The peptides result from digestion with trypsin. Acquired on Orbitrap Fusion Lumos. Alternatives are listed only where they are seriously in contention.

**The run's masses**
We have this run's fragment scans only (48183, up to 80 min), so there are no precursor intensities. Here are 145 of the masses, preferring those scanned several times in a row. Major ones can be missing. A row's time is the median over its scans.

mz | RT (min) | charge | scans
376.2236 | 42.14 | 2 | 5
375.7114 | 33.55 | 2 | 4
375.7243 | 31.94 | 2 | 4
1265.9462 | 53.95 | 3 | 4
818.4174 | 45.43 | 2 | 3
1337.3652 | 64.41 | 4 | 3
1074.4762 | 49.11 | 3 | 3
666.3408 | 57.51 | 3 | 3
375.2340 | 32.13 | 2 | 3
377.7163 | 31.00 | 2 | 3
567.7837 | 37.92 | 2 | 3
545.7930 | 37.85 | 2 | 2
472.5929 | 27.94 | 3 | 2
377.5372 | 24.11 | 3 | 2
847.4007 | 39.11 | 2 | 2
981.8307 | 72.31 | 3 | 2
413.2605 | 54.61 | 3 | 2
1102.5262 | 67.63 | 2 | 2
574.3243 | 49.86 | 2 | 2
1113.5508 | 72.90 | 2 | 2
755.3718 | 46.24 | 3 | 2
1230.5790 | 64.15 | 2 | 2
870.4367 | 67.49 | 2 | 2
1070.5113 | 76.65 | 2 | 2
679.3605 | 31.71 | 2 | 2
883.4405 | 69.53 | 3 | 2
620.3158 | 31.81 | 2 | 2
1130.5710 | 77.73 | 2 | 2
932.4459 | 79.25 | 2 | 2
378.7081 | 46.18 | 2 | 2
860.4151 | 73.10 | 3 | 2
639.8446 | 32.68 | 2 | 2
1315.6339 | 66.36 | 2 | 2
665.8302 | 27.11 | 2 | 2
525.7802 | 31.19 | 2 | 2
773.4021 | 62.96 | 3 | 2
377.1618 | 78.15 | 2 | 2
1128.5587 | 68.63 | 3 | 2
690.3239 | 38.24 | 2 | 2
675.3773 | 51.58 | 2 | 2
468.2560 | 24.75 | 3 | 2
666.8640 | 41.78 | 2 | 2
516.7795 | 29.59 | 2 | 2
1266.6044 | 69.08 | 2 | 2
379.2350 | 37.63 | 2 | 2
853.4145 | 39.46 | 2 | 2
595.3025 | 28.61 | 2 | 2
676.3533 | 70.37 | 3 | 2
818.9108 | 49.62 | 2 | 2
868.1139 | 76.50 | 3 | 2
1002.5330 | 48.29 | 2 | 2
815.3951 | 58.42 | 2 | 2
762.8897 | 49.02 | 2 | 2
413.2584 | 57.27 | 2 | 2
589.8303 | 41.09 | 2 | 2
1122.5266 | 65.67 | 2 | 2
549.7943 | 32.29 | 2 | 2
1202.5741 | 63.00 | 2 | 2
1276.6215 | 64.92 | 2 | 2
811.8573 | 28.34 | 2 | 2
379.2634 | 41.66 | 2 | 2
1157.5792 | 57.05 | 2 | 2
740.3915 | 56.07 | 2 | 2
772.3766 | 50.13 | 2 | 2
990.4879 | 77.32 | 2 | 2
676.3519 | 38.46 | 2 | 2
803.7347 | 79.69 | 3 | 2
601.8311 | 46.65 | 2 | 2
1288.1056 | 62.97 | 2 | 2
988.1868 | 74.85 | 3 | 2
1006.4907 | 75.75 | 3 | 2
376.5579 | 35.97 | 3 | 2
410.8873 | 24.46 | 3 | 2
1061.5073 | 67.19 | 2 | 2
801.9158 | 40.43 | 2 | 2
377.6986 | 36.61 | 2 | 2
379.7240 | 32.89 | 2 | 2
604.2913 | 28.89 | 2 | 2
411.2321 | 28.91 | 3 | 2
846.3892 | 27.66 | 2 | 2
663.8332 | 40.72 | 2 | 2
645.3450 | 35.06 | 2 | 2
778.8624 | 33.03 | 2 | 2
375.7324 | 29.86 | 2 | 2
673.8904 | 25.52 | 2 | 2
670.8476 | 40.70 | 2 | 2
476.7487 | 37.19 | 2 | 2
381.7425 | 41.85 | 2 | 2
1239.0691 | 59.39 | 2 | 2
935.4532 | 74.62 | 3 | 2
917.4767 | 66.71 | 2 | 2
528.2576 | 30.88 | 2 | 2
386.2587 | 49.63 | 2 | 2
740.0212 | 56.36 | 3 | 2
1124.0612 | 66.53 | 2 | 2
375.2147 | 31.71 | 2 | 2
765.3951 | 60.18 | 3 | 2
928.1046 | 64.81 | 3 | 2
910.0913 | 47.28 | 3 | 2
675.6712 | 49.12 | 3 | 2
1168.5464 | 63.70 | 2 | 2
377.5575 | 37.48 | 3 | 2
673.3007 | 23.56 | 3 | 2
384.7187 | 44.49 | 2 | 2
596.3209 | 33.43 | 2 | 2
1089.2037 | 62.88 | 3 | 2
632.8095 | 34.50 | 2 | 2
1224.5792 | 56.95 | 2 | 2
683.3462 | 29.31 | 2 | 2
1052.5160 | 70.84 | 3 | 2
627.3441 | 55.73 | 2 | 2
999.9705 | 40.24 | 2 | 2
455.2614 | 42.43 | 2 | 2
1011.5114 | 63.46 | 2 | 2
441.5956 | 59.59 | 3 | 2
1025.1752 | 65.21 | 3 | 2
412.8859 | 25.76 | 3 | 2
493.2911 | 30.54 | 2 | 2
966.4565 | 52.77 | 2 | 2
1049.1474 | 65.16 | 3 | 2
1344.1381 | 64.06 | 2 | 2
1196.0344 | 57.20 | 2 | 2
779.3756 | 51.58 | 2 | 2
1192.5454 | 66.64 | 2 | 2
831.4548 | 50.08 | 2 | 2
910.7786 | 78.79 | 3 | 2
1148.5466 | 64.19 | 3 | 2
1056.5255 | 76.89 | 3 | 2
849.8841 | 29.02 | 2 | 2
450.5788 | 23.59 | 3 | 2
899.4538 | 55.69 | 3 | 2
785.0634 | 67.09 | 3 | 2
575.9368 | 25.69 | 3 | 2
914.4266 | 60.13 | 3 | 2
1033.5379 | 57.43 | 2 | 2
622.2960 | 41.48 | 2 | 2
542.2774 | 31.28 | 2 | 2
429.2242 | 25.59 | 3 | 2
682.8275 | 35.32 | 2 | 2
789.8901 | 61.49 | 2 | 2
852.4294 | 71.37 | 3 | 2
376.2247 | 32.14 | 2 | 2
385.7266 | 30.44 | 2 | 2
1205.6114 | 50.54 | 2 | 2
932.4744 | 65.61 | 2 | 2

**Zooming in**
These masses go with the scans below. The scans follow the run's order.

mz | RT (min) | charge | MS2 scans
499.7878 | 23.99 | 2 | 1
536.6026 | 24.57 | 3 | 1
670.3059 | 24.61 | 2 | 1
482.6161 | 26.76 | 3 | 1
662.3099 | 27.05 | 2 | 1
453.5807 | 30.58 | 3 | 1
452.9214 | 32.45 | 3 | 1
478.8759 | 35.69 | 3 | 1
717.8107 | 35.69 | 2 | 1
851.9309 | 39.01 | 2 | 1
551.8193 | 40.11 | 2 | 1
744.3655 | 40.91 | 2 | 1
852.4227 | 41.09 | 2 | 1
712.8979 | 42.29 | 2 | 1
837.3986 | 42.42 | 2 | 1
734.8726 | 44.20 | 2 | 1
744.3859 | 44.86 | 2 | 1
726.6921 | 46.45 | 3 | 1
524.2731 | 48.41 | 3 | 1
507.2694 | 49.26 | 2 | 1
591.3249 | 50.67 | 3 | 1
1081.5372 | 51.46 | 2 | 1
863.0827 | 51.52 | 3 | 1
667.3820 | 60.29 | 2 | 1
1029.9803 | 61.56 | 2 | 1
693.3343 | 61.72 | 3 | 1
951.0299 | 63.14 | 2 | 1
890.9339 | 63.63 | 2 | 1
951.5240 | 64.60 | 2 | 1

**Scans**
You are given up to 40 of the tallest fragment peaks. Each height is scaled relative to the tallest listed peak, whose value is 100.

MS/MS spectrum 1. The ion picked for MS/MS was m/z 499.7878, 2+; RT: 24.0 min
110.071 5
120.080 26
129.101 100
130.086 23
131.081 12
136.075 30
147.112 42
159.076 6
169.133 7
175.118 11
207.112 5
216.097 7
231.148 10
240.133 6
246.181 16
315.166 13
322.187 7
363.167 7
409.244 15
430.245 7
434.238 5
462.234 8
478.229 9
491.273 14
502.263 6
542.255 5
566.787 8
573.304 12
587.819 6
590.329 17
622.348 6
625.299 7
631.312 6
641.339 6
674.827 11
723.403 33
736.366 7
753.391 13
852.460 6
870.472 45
Peak annotations:
y1 +K 147.112
y2 +V 246.181
y3 +Y 409.244
y6 +TNV 723.403
y7 +F 870.472
b5 590.329
b6 +Y 753.391
b7 +V 852.460
y1-H2O 129.101
y1-NH3 130.086
b5-NH3 573.304
b6-NH3 736.366
p-NH3^2+ 491.273
int(TN) 216.097
int(TNV) 315.166
int(FTN) 363.167
int(FTNV) 462.234
int(TNVY) 478.229
immonium F 120.080
immonium Y 136.075
Assignment: KFTNVYVK (0.99)

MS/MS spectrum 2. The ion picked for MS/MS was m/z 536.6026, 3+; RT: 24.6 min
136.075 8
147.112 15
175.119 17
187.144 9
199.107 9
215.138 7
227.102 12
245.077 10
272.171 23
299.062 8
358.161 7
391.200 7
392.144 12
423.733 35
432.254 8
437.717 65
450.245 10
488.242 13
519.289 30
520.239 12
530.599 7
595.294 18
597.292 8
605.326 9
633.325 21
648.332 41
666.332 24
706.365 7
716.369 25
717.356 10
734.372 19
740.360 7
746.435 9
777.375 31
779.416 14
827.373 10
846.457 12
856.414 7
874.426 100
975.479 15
Peak annotations:
y1 +R 175.119
y3 +KE 432.254
y4 +S 519.289
y5 +E 648.332
y6 +E 777.375
y7 +P 874.426
y7^2+ 437.717
y8 +T 975.479
y8^2+ 488.242
y12^2+ 740.360
b3 +KFD 391.200
b4 +E 520.239
b5 +L 633.325
b6 +T 734.372
y7-H2O 856.414
b6-H2O 716.369
a5 605.326
p-H2O^3+ 530.599
int(LT-CO) 187.144
int(TP) 199.107
int(LT) 215.138
int(PE) 227.102
int(DE) 245.077
int(DEL) 358.161
int(FDE) 392.144
Assignment: KFDELTPEESKER (0.99)

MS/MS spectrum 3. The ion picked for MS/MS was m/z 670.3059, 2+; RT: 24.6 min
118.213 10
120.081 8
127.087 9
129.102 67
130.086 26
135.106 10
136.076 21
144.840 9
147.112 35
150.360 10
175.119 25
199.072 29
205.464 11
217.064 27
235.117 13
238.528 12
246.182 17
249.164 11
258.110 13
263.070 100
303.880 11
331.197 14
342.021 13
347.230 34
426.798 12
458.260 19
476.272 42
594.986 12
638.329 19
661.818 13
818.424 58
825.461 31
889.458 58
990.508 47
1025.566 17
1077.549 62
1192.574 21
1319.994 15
Peak annotations:
y1 +K 147.112
y2 +V 246.182
y4 +E[Methyl]S 476.272
y7 +NEV 818.424
y8 +A 889.458
y9 +T 990.508
y10 +S 1077.549
y11 +D 1192.574
b2 +M[Oxidation]D 263.070
y1-H2O 129.102
y1-NH3 130.086
y4-H2O 458.260
b2-CH4SO 199.072
Assignment: M[Oxidation]DSTANEVE[Methyl]SVK (0.50) or another sequence or form (0.50)

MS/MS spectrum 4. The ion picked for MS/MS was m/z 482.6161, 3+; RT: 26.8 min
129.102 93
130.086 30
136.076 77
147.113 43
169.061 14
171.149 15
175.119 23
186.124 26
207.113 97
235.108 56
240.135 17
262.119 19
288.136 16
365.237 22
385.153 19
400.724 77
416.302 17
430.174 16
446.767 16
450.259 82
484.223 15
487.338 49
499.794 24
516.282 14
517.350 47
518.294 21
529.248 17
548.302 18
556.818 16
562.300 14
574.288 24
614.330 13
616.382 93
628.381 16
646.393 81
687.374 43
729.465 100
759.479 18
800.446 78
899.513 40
Peak annotations: no assignments
Assignment: no reliable match

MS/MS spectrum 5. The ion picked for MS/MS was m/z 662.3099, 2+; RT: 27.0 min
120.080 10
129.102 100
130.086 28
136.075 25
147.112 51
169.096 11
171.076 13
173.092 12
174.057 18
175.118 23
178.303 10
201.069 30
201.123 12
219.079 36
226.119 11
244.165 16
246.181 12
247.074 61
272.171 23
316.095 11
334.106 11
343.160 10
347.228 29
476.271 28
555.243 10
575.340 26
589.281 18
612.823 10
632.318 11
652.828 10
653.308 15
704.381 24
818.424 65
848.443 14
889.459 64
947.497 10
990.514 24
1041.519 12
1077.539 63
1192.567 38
Peak annotations:
y1 +K 147.112
y2 +V 246.181
y4 +E[Methyl]S 476.271
y5 +V 575.340
y6 +E 704.381
y7 +N 818.424
y8 +A 889.459
y9 +T 990.514
y10 +S 1077.539
y11 +D 1192.567
b2 +MD 247.074
b3 +S 334.106
y1-H2O 129.102
y1-NH3 130.086
b3-H2O 316.095
a2 219.079
p-H2O^2+ 653.308
int(TA) 173.092
int(NEV) 343.160
Assignment: MDSTANEVE[Methyl]SVK (0.45) or another sequence or form (0.55)

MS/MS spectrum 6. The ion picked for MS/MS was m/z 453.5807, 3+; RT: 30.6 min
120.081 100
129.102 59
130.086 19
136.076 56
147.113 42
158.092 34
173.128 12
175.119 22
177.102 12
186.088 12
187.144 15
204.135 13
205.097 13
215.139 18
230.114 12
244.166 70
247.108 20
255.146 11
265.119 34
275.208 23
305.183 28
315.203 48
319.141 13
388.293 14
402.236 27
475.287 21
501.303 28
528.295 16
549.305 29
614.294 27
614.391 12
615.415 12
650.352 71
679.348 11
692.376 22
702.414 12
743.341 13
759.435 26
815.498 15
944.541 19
Peak annotations:
y1 +K 147.113
y2 +K 275.208
y3 +I 388.293
y5 +NL 615.415
y7 +AE 815.498
y8 +E 944.541
b2 +NA 186.088
y1-H2O 129.102
y1-NH3 130.086
y9-NH3^2+ 528.295
a2 158.092
Assignment: NATQEAENLIKK (0.99)

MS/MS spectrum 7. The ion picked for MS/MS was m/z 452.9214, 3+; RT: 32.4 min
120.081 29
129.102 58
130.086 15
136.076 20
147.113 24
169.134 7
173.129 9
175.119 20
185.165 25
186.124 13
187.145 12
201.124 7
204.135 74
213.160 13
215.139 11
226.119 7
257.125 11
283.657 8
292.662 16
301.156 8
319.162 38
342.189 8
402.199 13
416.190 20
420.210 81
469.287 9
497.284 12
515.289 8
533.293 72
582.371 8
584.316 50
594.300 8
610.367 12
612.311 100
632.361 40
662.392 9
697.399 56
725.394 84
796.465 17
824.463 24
Peak annotations:
y1 +K 147.113
y4 +SAD 420.210
y5 +L 533.293
y6 +V 632.361
b5 612.311
b6 +L 725.394
b7 +V 824.463
y1-H2O 129.102
y1-NH3 130.086
y4-H2O 402.199
b2-H2O 226.119
b5-H2O 594.300
a5 584.316
a6 697.399
a7 796.465
int(LS-CO) 173.129
int(LV-CO) 185.165
int(LS) 201.124
int(LV) 213.160
Assignment: KDPDRLVLSADK (0.85) or another sequence or form (0.15)

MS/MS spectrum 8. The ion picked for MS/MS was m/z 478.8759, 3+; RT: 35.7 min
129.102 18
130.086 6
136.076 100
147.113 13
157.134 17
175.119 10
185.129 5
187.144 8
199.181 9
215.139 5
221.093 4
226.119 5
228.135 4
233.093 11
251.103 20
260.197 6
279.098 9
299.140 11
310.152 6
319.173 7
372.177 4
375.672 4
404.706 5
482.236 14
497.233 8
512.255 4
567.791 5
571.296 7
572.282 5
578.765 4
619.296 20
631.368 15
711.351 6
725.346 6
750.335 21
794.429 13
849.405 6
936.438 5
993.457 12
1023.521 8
Peak annotations:
y1 +R 175.119
y3 +GS 319.173
y4 +Y 482.236
y5 +H 619.296
y5^2+ 310.152
y6 +M 750.335
y6^2+ 375.672
y7 +V 849.405
y8 +S 936.438
y9 +G 993.457
y9^2+ 497.233
y10^2+ +Y 578.765
b2 +YD 279.098
a2 251.103
int(YG) 221.093
immonium Y 136.076
Assignment: YDYGSVMHYGSR (0.99)

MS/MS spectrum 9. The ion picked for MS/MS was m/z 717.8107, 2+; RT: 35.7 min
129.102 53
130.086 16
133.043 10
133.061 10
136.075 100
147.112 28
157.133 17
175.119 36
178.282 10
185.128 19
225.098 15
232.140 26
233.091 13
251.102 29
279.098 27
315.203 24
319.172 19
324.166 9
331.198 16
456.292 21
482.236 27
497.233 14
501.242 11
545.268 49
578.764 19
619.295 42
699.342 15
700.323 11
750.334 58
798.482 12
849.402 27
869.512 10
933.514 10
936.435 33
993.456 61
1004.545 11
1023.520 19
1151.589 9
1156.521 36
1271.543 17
The same neutral mass as scan 8, in a different charge state and at about the same time. Shared peaks include scan 8's y4, y5, y6, y7, y8, y9, y9^2+ and y10^2+.
Peak annotations:
y1 +R 175.119
y3 +GS 319.172
y4 +Y 482.236
y5 +H 619.295
y6 +M 750.334
y7 +V 849.402
y8 +S 936.435
y9 +G 993.456
y9^2+ 497.233
y10 +Y 1156.521
y10^2+ 578.764
y11 +D 1271.543
b2 +YD 279.098
a2 251.102
immonium Y 136.075
Assignment: YDYGSVMHYGSR (0.99)

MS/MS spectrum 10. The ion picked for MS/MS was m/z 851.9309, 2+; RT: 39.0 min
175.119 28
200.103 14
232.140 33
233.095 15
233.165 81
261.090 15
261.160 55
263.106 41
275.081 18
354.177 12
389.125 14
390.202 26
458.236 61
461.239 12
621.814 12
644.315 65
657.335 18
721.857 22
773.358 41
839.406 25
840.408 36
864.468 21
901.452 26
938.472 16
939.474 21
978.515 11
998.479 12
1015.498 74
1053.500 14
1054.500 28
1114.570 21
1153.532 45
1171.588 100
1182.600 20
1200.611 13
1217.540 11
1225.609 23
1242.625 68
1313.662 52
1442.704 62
Peak annotations:
y1 +R 175.119
y2 +G 232.140
y4 +PE 458.236
y5 +W 644.315
y6 +E 773.358
y7 +K 901.452
y8 +N 1015.498
y9 +V 1114.570
y10 +G 1171.588
y11 +A 1242.625
y11^2+ 621.814
y12 +A 1313.662
y12^2+ 657.335
y13 +E 1442.704
y13^2+ 721.857
b2 +FL 261.160
b3 +E 390.202
b4 +A 461.239
y8-NH3 998.479
y11-NH3 1225.609
a2 233.165
int(AAG) 200.103
Assignment: FLEAAGVNKEWPEGR (0.99)

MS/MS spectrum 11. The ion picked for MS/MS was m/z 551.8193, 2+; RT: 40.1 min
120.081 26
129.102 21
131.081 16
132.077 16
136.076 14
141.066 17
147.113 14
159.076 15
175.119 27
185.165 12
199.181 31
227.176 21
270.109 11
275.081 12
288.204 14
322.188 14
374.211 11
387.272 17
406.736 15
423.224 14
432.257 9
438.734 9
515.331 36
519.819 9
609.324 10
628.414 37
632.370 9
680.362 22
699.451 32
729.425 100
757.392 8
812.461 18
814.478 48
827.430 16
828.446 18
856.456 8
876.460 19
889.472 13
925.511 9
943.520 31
Peak annotations:
y1 +R 175.119
y4 +ISG 432.257
y6 +SL 632.370
y7 +P 729.425
y8 +M[Oxidation] 876.460
y8^2+ 438.734
b2 +LI 227.176
b3 +M[Oxidation] 374.211
y8-CH4SO 812.461
y8-CH4SO^2+ 406.736
a2 199.181
p-CH4SO^2+ 519.819
Assignment: LIM[Oxidation]PSLISGR (0.99)

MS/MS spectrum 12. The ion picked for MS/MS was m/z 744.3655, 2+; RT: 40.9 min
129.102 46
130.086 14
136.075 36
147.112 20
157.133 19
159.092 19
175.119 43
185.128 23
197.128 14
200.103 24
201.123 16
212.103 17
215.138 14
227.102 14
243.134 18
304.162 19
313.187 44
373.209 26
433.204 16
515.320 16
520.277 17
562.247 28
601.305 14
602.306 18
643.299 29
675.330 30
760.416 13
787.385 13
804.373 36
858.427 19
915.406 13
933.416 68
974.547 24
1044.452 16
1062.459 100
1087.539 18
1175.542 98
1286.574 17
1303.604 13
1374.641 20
Peak annotations:
y1 +R 175.119
y2 +E 304.162
y3 +E 433.204
y4 +E 562.247
y5 +L 675.330
y6 +E 804.373
y7 +E 933.416
y8 +E 1062.459
y9 +L 1175.542
y10 +Q 1303.604
y11 +A 1374.641
b2 +IA 185.128
b3 +Q 313.187
y7-H2O 915.406
y8-H2O 1044.452
y10-NH3 1286.574
y10-H2O^2+ 643.299
a2 157.133
int(AQ) 200.103
int(LE-CO) 215.138
int(LE) 243.134
Assignment: IAQLEEELEEER (0.99)

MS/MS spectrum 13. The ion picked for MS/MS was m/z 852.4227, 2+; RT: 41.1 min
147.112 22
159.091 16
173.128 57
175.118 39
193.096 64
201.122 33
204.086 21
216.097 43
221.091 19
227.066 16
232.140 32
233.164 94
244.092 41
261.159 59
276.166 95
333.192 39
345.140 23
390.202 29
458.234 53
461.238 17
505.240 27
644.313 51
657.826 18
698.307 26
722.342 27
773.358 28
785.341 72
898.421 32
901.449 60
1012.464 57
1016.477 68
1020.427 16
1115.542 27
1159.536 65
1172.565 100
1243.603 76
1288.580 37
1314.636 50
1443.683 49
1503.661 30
Relative to scan 10, the neutral mass is about 0.98 Da heavier. The peaks in common include that scan's b3, b4, y1, y2, y4, y5, y6 and y7. Moved by the same mass: scan 10's y8 to 1016.477, y9 to 1115.542, y10 to 1172.565, y11 to 1243.603, y12 to 1314.636.
Peak annotations:
y1 +R 175.118
y2 +G 232.140
y4 +PE 458.234
y5 +W 644.313
y6 +E 773.358
y7 +K 901.449
y8 +N[Deamidated] 1016.477
y9 +V 1115.542
y10 +G 1172.565
y11 +A 1243.603
y12 +A 1314.636
y12^2+ 657.826
y13 +E 1443.683
y13^2+ 722.342
b2 +FL 261.159
b3 +E 390.202
b4 +A 461.238
a2 233.164
immonium W 159.091
Assignment: FLEAAGVN[Deamidated]KEWPEGR (0.99)

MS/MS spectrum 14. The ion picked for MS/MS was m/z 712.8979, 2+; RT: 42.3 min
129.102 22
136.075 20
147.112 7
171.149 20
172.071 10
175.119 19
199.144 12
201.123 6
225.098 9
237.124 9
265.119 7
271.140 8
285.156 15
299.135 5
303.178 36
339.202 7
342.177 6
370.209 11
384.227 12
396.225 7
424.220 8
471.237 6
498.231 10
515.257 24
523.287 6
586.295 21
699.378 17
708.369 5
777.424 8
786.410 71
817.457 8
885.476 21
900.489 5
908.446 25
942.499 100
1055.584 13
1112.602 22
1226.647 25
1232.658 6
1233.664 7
Peak annotations: no assignments
Assignment: none found

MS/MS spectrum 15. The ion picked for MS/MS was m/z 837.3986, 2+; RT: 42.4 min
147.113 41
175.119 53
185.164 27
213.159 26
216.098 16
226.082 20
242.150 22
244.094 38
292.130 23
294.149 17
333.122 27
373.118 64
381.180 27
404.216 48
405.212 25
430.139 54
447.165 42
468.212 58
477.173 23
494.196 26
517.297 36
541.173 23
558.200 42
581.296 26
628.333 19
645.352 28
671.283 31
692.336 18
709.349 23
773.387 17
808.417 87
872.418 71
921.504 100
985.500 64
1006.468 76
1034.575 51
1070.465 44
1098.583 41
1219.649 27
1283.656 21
Peak annotations:
y1 +K 147.113
y2 +M[Oxidation] 294.149
y3 +S 381.180
y4 +S 468.212
y5 +L 581.296
y6 +Q 709.349
y7 +Y 872.418
y8 +I 985.500
y9 +I 1098.583
y11 +GQ 1283.656
b2 +EN 244.094
y4-CH4SO 404.216
y5-CH4SO 517.297
y6-CH4SO 645.352
y7-CH4SO 808.417
y8-CH4SO 921.504
b2-H2O 226.082
b3-H2O 373.118
b4-H2O 430.139
b5-H2O 558.200
b6-H2O 671.283
a2 216.098
int(QI) 242.150
int(YQ) 292.130
int(M[Oxidation]GQ) 333.122
int(IYQ) 405.212
int(NM[Oxidation]GQ) 447.165
Assignment: ENM[Oxidation]GQIIYQLSSM[Oxidation]K (0.99)

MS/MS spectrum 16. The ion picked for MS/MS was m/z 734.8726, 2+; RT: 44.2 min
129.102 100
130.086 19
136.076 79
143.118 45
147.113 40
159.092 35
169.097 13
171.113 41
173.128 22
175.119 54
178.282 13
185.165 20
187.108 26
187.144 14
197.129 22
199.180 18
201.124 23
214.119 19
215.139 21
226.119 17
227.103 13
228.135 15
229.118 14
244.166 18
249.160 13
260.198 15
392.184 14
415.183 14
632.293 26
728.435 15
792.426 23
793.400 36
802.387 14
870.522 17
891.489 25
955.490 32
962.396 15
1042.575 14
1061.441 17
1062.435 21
Peak annotations:
y1 +K 147.113
y7 792.426
y8 +Y 955.490
b2 +AV 171.113
b4 +ED 415.183
y1-H2O 129.102
y1-NH3 130.086
y7-CH4SO 728.435
y8-CH4SO 891.489
a2 143.118
immonium Y 136.076
Assignment: AVEDVYGLM[Oxidation]QLSK (0.90)

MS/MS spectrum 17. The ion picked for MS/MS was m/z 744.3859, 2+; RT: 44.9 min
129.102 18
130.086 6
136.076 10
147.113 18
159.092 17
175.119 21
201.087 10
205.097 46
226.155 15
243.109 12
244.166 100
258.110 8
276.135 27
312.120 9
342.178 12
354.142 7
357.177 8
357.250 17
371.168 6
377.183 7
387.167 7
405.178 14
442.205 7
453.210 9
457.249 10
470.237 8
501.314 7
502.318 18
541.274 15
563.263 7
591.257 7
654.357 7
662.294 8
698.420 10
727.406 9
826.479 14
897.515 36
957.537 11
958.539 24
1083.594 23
Peak annotations:
y1 +K 147.113
y2 +P 244.166
y3 +I 357.250
y6 +NQV 698.420
y7 +Q 826.479
y8 +A 897.515
y9 +W 1083.594
b2 +FG 205.097
b3 +A 276.135
b4 +E 405.178
b5 +W 591.257
b6 +A 662.294
y1-H2O 129.102
y1-NH3 130.086
y2-H2O 226.155
b4-H2O 387.167
a4 377.183
a5 563.263
int(AE) 201.087
int(QN) 243.109
int(GAE) 258.110
int(NQV) 342.178
int(QNQ) 371.168
int(AQNQ) 442.205
int(QNQV) 470.237
immonium W 159.092
Assignment: FGAEWAQNQVIPK (0.99)

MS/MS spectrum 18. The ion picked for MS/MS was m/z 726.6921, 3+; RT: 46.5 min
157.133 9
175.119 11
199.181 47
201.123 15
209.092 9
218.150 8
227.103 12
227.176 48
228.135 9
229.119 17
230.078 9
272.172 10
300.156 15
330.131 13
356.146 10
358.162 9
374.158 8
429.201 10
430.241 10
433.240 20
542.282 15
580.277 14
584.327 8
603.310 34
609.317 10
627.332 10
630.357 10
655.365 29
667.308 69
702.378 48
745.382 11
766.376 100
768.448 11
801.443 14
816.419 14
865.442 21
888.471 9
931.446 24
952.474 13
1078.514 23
Peak annotations:
y2 +AK 218.150
y4 +SQ 433.240
y5 +M[Oxidation] 580.277
y6 +S 667.308
y7 +V 766.376
y8 +V 865.442
y9 +S 952.474
b2 +LL 227.176
b5 +VEE 584.327
b6 +A 655.365
b7 +I 768.448
y2-NH3 201.123
y6-CH4SO 603.310
y7-CH4SO 702.378
y8-CH4SO 801.443
a2 199.181
int(IN) 228.135
int(VE) 229.119
int(ND) 230.078
int(EEA) 330.131
int(VEE) 358.162
int(VEEA) 429.201
Assignment: LLVEEAINDDNSVVSM[Oxidation]SQAK (0.99)

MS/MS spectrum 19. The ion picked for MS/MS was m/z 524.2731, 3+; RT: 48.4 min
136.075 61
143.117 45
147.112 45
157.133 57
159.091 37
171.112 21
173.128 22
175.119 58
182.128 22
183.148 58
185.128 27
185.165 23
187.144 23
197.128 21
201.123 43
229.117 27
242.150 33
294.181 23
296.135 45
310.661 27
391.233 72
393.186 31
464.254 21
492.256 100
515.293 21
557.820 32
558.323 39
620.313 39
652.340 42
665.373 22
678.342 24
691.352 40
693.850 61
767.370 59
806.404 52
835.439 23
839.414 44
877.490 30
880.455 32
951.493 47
Peak annotations:
y1 +K 147.112
y2 +F 294.181
y3 +P 391.233
y5 +FN 652.340
y6 +D 767.370
y7 +L 880.455
y8 +A 951.493
b3 +HTG 296.135
b4 +P 393.186
b5 +V 492.256
b6 +Q 620.313
b6^2+ 310.661
b7 +A 691.352
Assignment: HTGPVQALDFNPFK (0.99)

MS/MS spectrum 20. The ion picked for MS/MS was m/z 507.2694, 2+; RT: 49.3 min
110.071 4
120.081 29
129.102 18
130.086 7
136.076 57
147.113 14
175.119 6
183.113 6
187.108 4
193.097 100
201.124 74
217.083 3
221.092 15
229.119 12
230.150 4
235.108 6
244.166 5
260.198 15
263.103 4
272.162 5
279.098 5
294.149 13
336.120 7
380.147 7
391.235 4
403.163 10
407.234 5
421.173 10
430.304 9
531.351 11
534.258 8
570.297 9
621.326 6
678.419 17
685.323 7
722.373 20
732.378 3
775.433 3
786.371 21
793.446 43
Peak annotations:
y1 +K 147.113
y2 +L 260.198
y4 +GI 430.304
y5 +T 531.351
y6 +F 678.419
y7 +D 793.446
b2 +GY 221.092
b3 +D 336.120
y1-H2O 129.102
y1-NH3 130.086
y7-H2O 775.433
a2 193.097
int(DF-CO) 235.108
int(DF) 263.103
int(TGI) 272.162
int(YD) 279.098
int(DFTG) 421.173
immonium F 120.081
immonium Y 136.076
Assignment: GYDFTGILK (0.99)

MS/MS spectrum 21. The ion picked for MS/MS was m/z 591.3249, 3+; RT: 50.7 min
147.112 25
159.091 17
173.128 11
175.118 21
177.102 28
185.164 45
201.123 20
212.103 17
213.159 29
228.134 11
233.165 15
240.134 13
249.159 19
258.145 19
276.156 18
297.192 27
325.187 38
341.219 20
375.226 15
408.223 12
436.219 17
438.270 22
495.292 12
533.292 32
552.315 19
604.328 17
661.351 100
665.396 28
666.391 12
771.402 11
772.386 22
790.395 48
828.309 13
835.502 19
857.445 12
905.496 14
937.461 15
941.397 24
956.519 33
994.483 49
Peak annotations:
y1 +K 147.112
y2 +E 276.156
y3 +V 375.226
y5 +GT 533.292
y6 +A 604.328
y7 +G 661.351
y8 +E 790.395
y9 +F 937.461
y10 +G 994.483
b2 +LV 213.159
b3 +Q 341.219
b4 +P 438.270
b5 +G 495.292
b6 +G 552.315
b7 +I 665.396
b9 +LG 835.502
y2-H2O 258.145
y8-H2O 772.386
y16-H2O^2+ 771.402
a2 185.164
int(TV-CO) 173.128
int(TV) 201.123
int(PGG) 212.103
int(VQ) 228.134
int(VQP) 325.187
Assignment: LVQPGGILGFEGAGTVEK (0.99)

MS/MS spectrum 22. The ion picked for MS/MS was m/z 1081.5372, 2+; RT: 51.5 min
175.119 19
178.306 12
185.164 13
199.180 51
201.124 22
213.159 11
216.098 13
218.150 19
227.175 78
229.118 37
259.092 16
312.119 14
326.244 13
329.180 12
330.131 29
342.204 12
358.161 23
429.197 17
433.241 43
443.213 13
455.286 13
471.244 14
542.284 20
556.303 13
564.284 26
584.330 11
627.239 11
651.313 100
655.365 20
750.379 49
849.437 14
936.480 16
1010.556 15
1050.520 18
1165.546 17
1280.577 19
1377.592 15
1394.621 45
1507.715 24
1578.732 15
Relative to scan 18, the neutral mass is about 15.99 Da lighter. Shared peaks include scan 18's b2, b5, b6, y2 and y4. Shifted by that mass: scan 18's y5 to 564.284, y6 to 651.313, y7 to 750.379, y9 to 936.480.
Peak annotations:
y2 +AK 218.150
y4 +SQ 433.241
y5 +M 564.284
y6 +S 651.313
y7 +V 750.379
y9 +SV 936.480
y10 +N 1050.520
y11 +D 1165.546
y12 +D 1280.577
y13 +N 1394.621
y14 +I 1507.715
y15 +A 1578.732
b2 +LL 227.175
b3 +V 326.244
b4 +E 455.286
b5 +E 584.330
b6 +A 655.365
y2-NH3 201.124
y3-NH3 329.180
y13-NH3 1377.592
a2 199.180
int(LV-CO) 185.164
int(LV) 213.159
int(SQ) 216.098
int(VE) 229.118
int(EE) 259.092
int(EEA-H2O) 312.119
int(EEA) 330.131
int(LVE) 342.204
int(VEE) 358.161
int(VEEA) 429.197
int(EEAI) 443.213
int(LVEE) 471.244
Assignment: LLVEEAINDDNSVVSMSQAK (0.99)

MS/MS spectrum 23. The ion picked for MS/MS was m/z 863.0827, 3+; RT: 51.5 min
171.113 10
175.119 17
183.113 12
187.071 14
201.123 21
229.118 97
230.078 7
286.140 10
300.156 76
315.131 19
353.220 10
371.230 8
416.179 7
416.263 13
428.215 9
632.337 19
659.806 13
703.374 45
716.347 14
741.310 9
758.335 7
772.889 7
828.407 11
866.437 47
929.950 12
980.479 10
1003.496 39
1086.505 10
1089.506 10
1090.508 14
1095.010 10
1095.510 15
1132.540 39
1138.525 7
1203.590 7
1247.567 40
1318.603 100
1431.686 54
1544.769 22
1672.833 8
Peak annotations: no assignments
Assignment: not identified

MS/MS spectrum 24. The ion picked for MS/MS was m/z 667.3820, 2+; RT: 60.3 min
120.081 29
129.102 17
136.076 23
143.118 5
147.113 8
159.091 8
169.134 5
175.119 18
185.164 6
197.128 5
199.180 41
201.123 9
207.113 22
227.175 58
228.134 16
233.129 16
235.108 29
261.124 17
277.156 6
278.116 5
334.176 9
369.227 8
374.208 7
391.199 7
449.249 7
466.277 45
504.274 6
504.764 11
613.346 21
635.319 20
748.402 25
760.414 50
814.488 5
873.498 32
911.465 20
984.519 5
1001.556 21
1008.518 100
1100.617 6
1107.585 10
Peak annotations:
y1 +R 175.119
y5 635.319
y6 +L 748.402
y7 +Y 911.465
y8 +P 1008.518
y8^2+ 504.764
y9 +V 1107.585
b2 +LL 227.175
a2 199.180
int(VP-CO) 169.134
int(VP) 197.128
int(PY-CO) 233.129
int(PY) 261.124
int(YL) 277.156
int(PYL) 374.208
immonium Y 136.076
Assignment: LLVPYLM[Oxidation]EAIR (0.45) or LLVPYIMESIR (0.45)
The fragments do not clearly separate these candidates.

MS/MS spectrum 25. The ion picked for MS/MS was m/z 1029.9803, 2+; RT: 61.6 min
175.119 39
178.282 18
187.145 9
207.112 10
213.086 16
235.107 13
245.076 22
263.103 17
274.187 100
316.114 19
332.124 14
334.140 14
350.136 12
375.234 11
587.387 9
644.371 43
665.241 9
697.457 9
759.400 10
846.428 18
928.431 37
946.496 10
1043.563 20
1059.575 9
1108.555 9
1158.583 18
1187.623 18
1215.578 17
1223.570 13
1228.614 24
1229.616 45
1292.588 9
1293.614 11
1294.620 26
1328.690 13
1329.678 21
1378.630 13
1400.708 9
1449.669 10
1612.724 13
Peak annotations:
y1 +R 175.119
y7 928.431
y10 +STV 1215.578
y11 +Y 1378.630
y12 +A 1449.669
y13 +Y 1612.724
b3 +ADF 334.140
Assignment: ADFLYAYSTVPGYYSWR (0.90)

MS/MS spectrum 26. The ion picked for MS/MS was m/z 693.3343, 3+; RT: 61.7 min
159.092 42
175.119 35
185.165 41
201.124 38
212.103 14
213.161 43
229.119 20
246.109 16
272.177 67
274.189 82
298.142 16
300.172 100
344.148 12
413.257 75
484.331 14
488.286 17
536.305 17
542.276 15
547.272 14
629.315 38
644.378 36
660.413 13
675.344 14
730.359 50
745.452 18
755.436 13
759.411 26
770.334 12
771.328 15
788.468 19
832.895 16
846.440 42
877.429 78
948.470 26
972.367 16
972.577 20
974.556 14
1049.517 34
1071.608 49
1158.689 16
Peak annotations:
y1 +R 175.119
y4 +FGY 542.276
y5 +S 629.315
y6 +T 730.359
y7 +F 877.429
y8 +A 948.470
y9 +T 1049.517
b3 +SGT 246.109
b8-H2O 770.334
b8-NH3 771.328
Assignment: SGTIDANELQTAFTSFGYR (0.90)

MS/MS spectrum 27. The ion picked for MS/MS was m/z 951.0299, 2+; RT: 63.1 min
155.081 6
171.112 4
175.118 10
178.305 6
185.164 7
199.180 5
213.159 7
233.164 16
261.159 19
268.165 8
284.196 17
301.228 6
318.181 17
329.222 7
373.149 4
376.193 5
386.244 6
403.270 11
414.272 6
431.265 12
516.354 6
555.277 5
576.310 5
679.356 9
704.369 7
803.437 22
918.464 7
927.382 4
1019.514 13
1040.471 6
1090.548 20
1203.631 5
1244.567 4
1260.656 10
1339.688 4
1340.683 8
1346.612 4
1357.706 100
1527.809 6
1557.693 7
Peak annotations:
y1 +R 175.118
y3 +SN 376.193
y5 +TV 576.310
y6 +Q 704.369
y7 +V 803.437
y8 +D 918.464
y9 +T 1019.514
y10 +A 1090.548
y11 +L 1203.631
y12 +G 1260.656
y13 +P 1357.706
y13^2+ 679.356
y15 +GL 1527.809
b2 +LF 261.159
b4 +LG 431.265
y13-H2O 1339.688
y13-NH3 1340.683
a2 233.164
a4 403.270
int(PG) 155.081
int(LG) 171.112
int(GLP) 268.165
int(LGL) 284.196
int(FLG) 318.181
int(PGLATD) 555.277
Assignment: LFLGLPGLATDVQTVSNR (0.99)

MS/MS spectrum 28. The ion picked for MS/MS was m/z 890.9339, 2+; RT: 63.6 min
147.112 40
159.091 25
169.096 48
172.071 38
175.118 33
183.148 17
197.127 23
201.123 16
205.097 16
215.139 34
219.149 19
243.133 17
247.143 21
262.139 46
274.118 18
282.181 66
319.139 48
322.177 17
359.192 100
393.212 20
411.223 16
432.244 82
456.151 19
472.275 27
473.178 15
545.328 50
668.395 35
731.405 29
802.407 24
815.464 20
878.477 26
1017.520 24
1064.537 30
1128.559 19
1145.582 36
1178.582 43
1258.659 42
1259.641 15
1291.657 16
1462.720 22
Peak annotations:
y1 +K 147.112
y2 +D 262.139
y4 +GL 432.244
y5 +L 545.328
y6 +W 731.405
y7 +F 878.477
y9 +GE 1064.537
y10 +N 1178.582
y11 +L 1291.657
y13 +GN 1462.720
b2 +NG 172.071
b3 +F 319.139
b5-NH3 473.178
int(GF) 205.097
immonium W 159.091
Assignment: NGFGNLNGEFWLGLDK (0.99)

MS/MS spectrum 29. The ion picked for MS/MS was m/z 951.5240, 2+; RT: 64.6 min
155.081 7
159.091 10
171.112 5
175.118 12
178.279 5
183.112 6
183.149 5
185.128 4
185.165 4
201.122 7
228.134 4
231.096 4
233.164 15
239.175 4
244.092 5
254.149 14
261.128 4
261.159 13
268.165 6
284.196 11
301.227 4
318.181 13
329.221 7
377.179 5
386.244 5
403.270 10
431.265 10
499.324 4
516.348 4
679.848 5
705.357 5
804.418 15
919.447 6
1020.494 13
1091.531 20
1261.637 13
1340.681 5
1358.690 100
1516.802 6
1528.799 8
Relative to scan 27, this peptide measures about 0.99 Da heavier. Recurring here: that scan's b2, b4 and y1. Shifted by that mass: scan 27's y3 to 377.179, y6 to 705.357, y7 to 804.418, y8 to 919.447, y9 to 1020.494.
Peak annotations:
y1 +R 175.118
y3 +SN[Deamidated] 377.179
y6 +QTV 705.357
y7 +V 804.418
y8 +D 919.447
y9 +T 1020.494
y10 +A 1091.531
y12 +GL 1261.637
y13 +P 1358.690
y13^2+ 679.848
y15 +GL 1528.799
b2 +LF 261.159
b4 +LG 431.265
y13-H2O 1340.681
a2 233.164
a4 403.270
int(PG) 155.081
int(LG) 171.112
int(TV-H2O) 183.112
int(LA) 185.128
int(TV) 201.122
int(VQ) 228.134
int(GLP) 268.165
int(LGL) 284.196
int(FLG) 318.181
Assignment: LFLGLPGLATDVQTVSN[Deamidated]R (0.95)

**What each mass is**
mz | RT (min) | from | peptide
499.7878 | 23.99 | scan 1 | KFTNVYVK
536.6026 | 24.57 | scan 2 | KFDELTPEESKER
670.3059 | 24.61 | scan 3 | M[Oxidation]DSTANEVE[Methyl]SVK (uncertain)
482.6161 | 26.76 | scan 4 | unknown
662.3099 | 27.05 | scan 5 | MDSTANEVE[Methyl]SVK (only a guess)
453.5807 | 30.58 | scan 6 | NATQEAENLIKK
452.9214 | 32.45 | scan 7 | KDPDRLVLSADK
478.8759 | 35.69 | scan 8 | YDYGSVMHYGSR
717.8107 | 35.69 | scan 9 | YDYGSVMHYGSR
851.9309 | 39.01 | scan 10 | FLEAAGVNKEWPEGR
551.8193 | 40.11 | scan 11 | LIM[Oxidation]PSLISGR
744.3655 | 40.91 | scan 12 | IAQLEEELEEER
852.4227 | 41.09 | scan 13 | FLEAAGVN[Deamidated]KEWPEGR
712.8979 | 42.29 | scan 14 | unknown
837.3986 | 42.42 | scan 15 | ENM[Oxidation]GQIIYQLSSM[Oxidation]K
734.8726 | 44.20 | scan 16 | AVEDVYGLM[Oxidation]QLSK
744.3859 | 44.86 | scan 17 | FGAEWAQNQVIPK
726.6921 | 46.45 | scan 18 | LLVEEAINDDNSVVSM[Oxidation]SQAK
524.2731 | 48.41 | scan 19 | HTGPVQALDFNPFK
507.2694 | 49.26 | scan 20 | GYDFTGILK
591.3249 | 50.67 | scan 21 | LVQPGGILGFEGAGTVEK
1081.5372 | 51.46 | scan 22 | LLVEEAINDDNSVVSMSQAK
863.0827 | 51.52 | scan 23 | unknown
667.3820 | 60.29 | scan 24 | LLVPYLM[Oxidation]EAIR (only a guess)
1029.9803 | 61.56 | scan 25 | ADFLYAYSTVPGYYSWR
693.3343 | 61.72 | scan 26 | SGTIDANELQTAFTSFGYR
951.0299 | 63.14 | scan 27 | LFLGLPGLATDVQTVSNR
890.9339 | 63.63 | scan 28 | NGFGNLNGEFWLGLDK
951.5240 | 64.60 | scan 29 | LFLGLPGLATDVQTVSN[Deamidated]R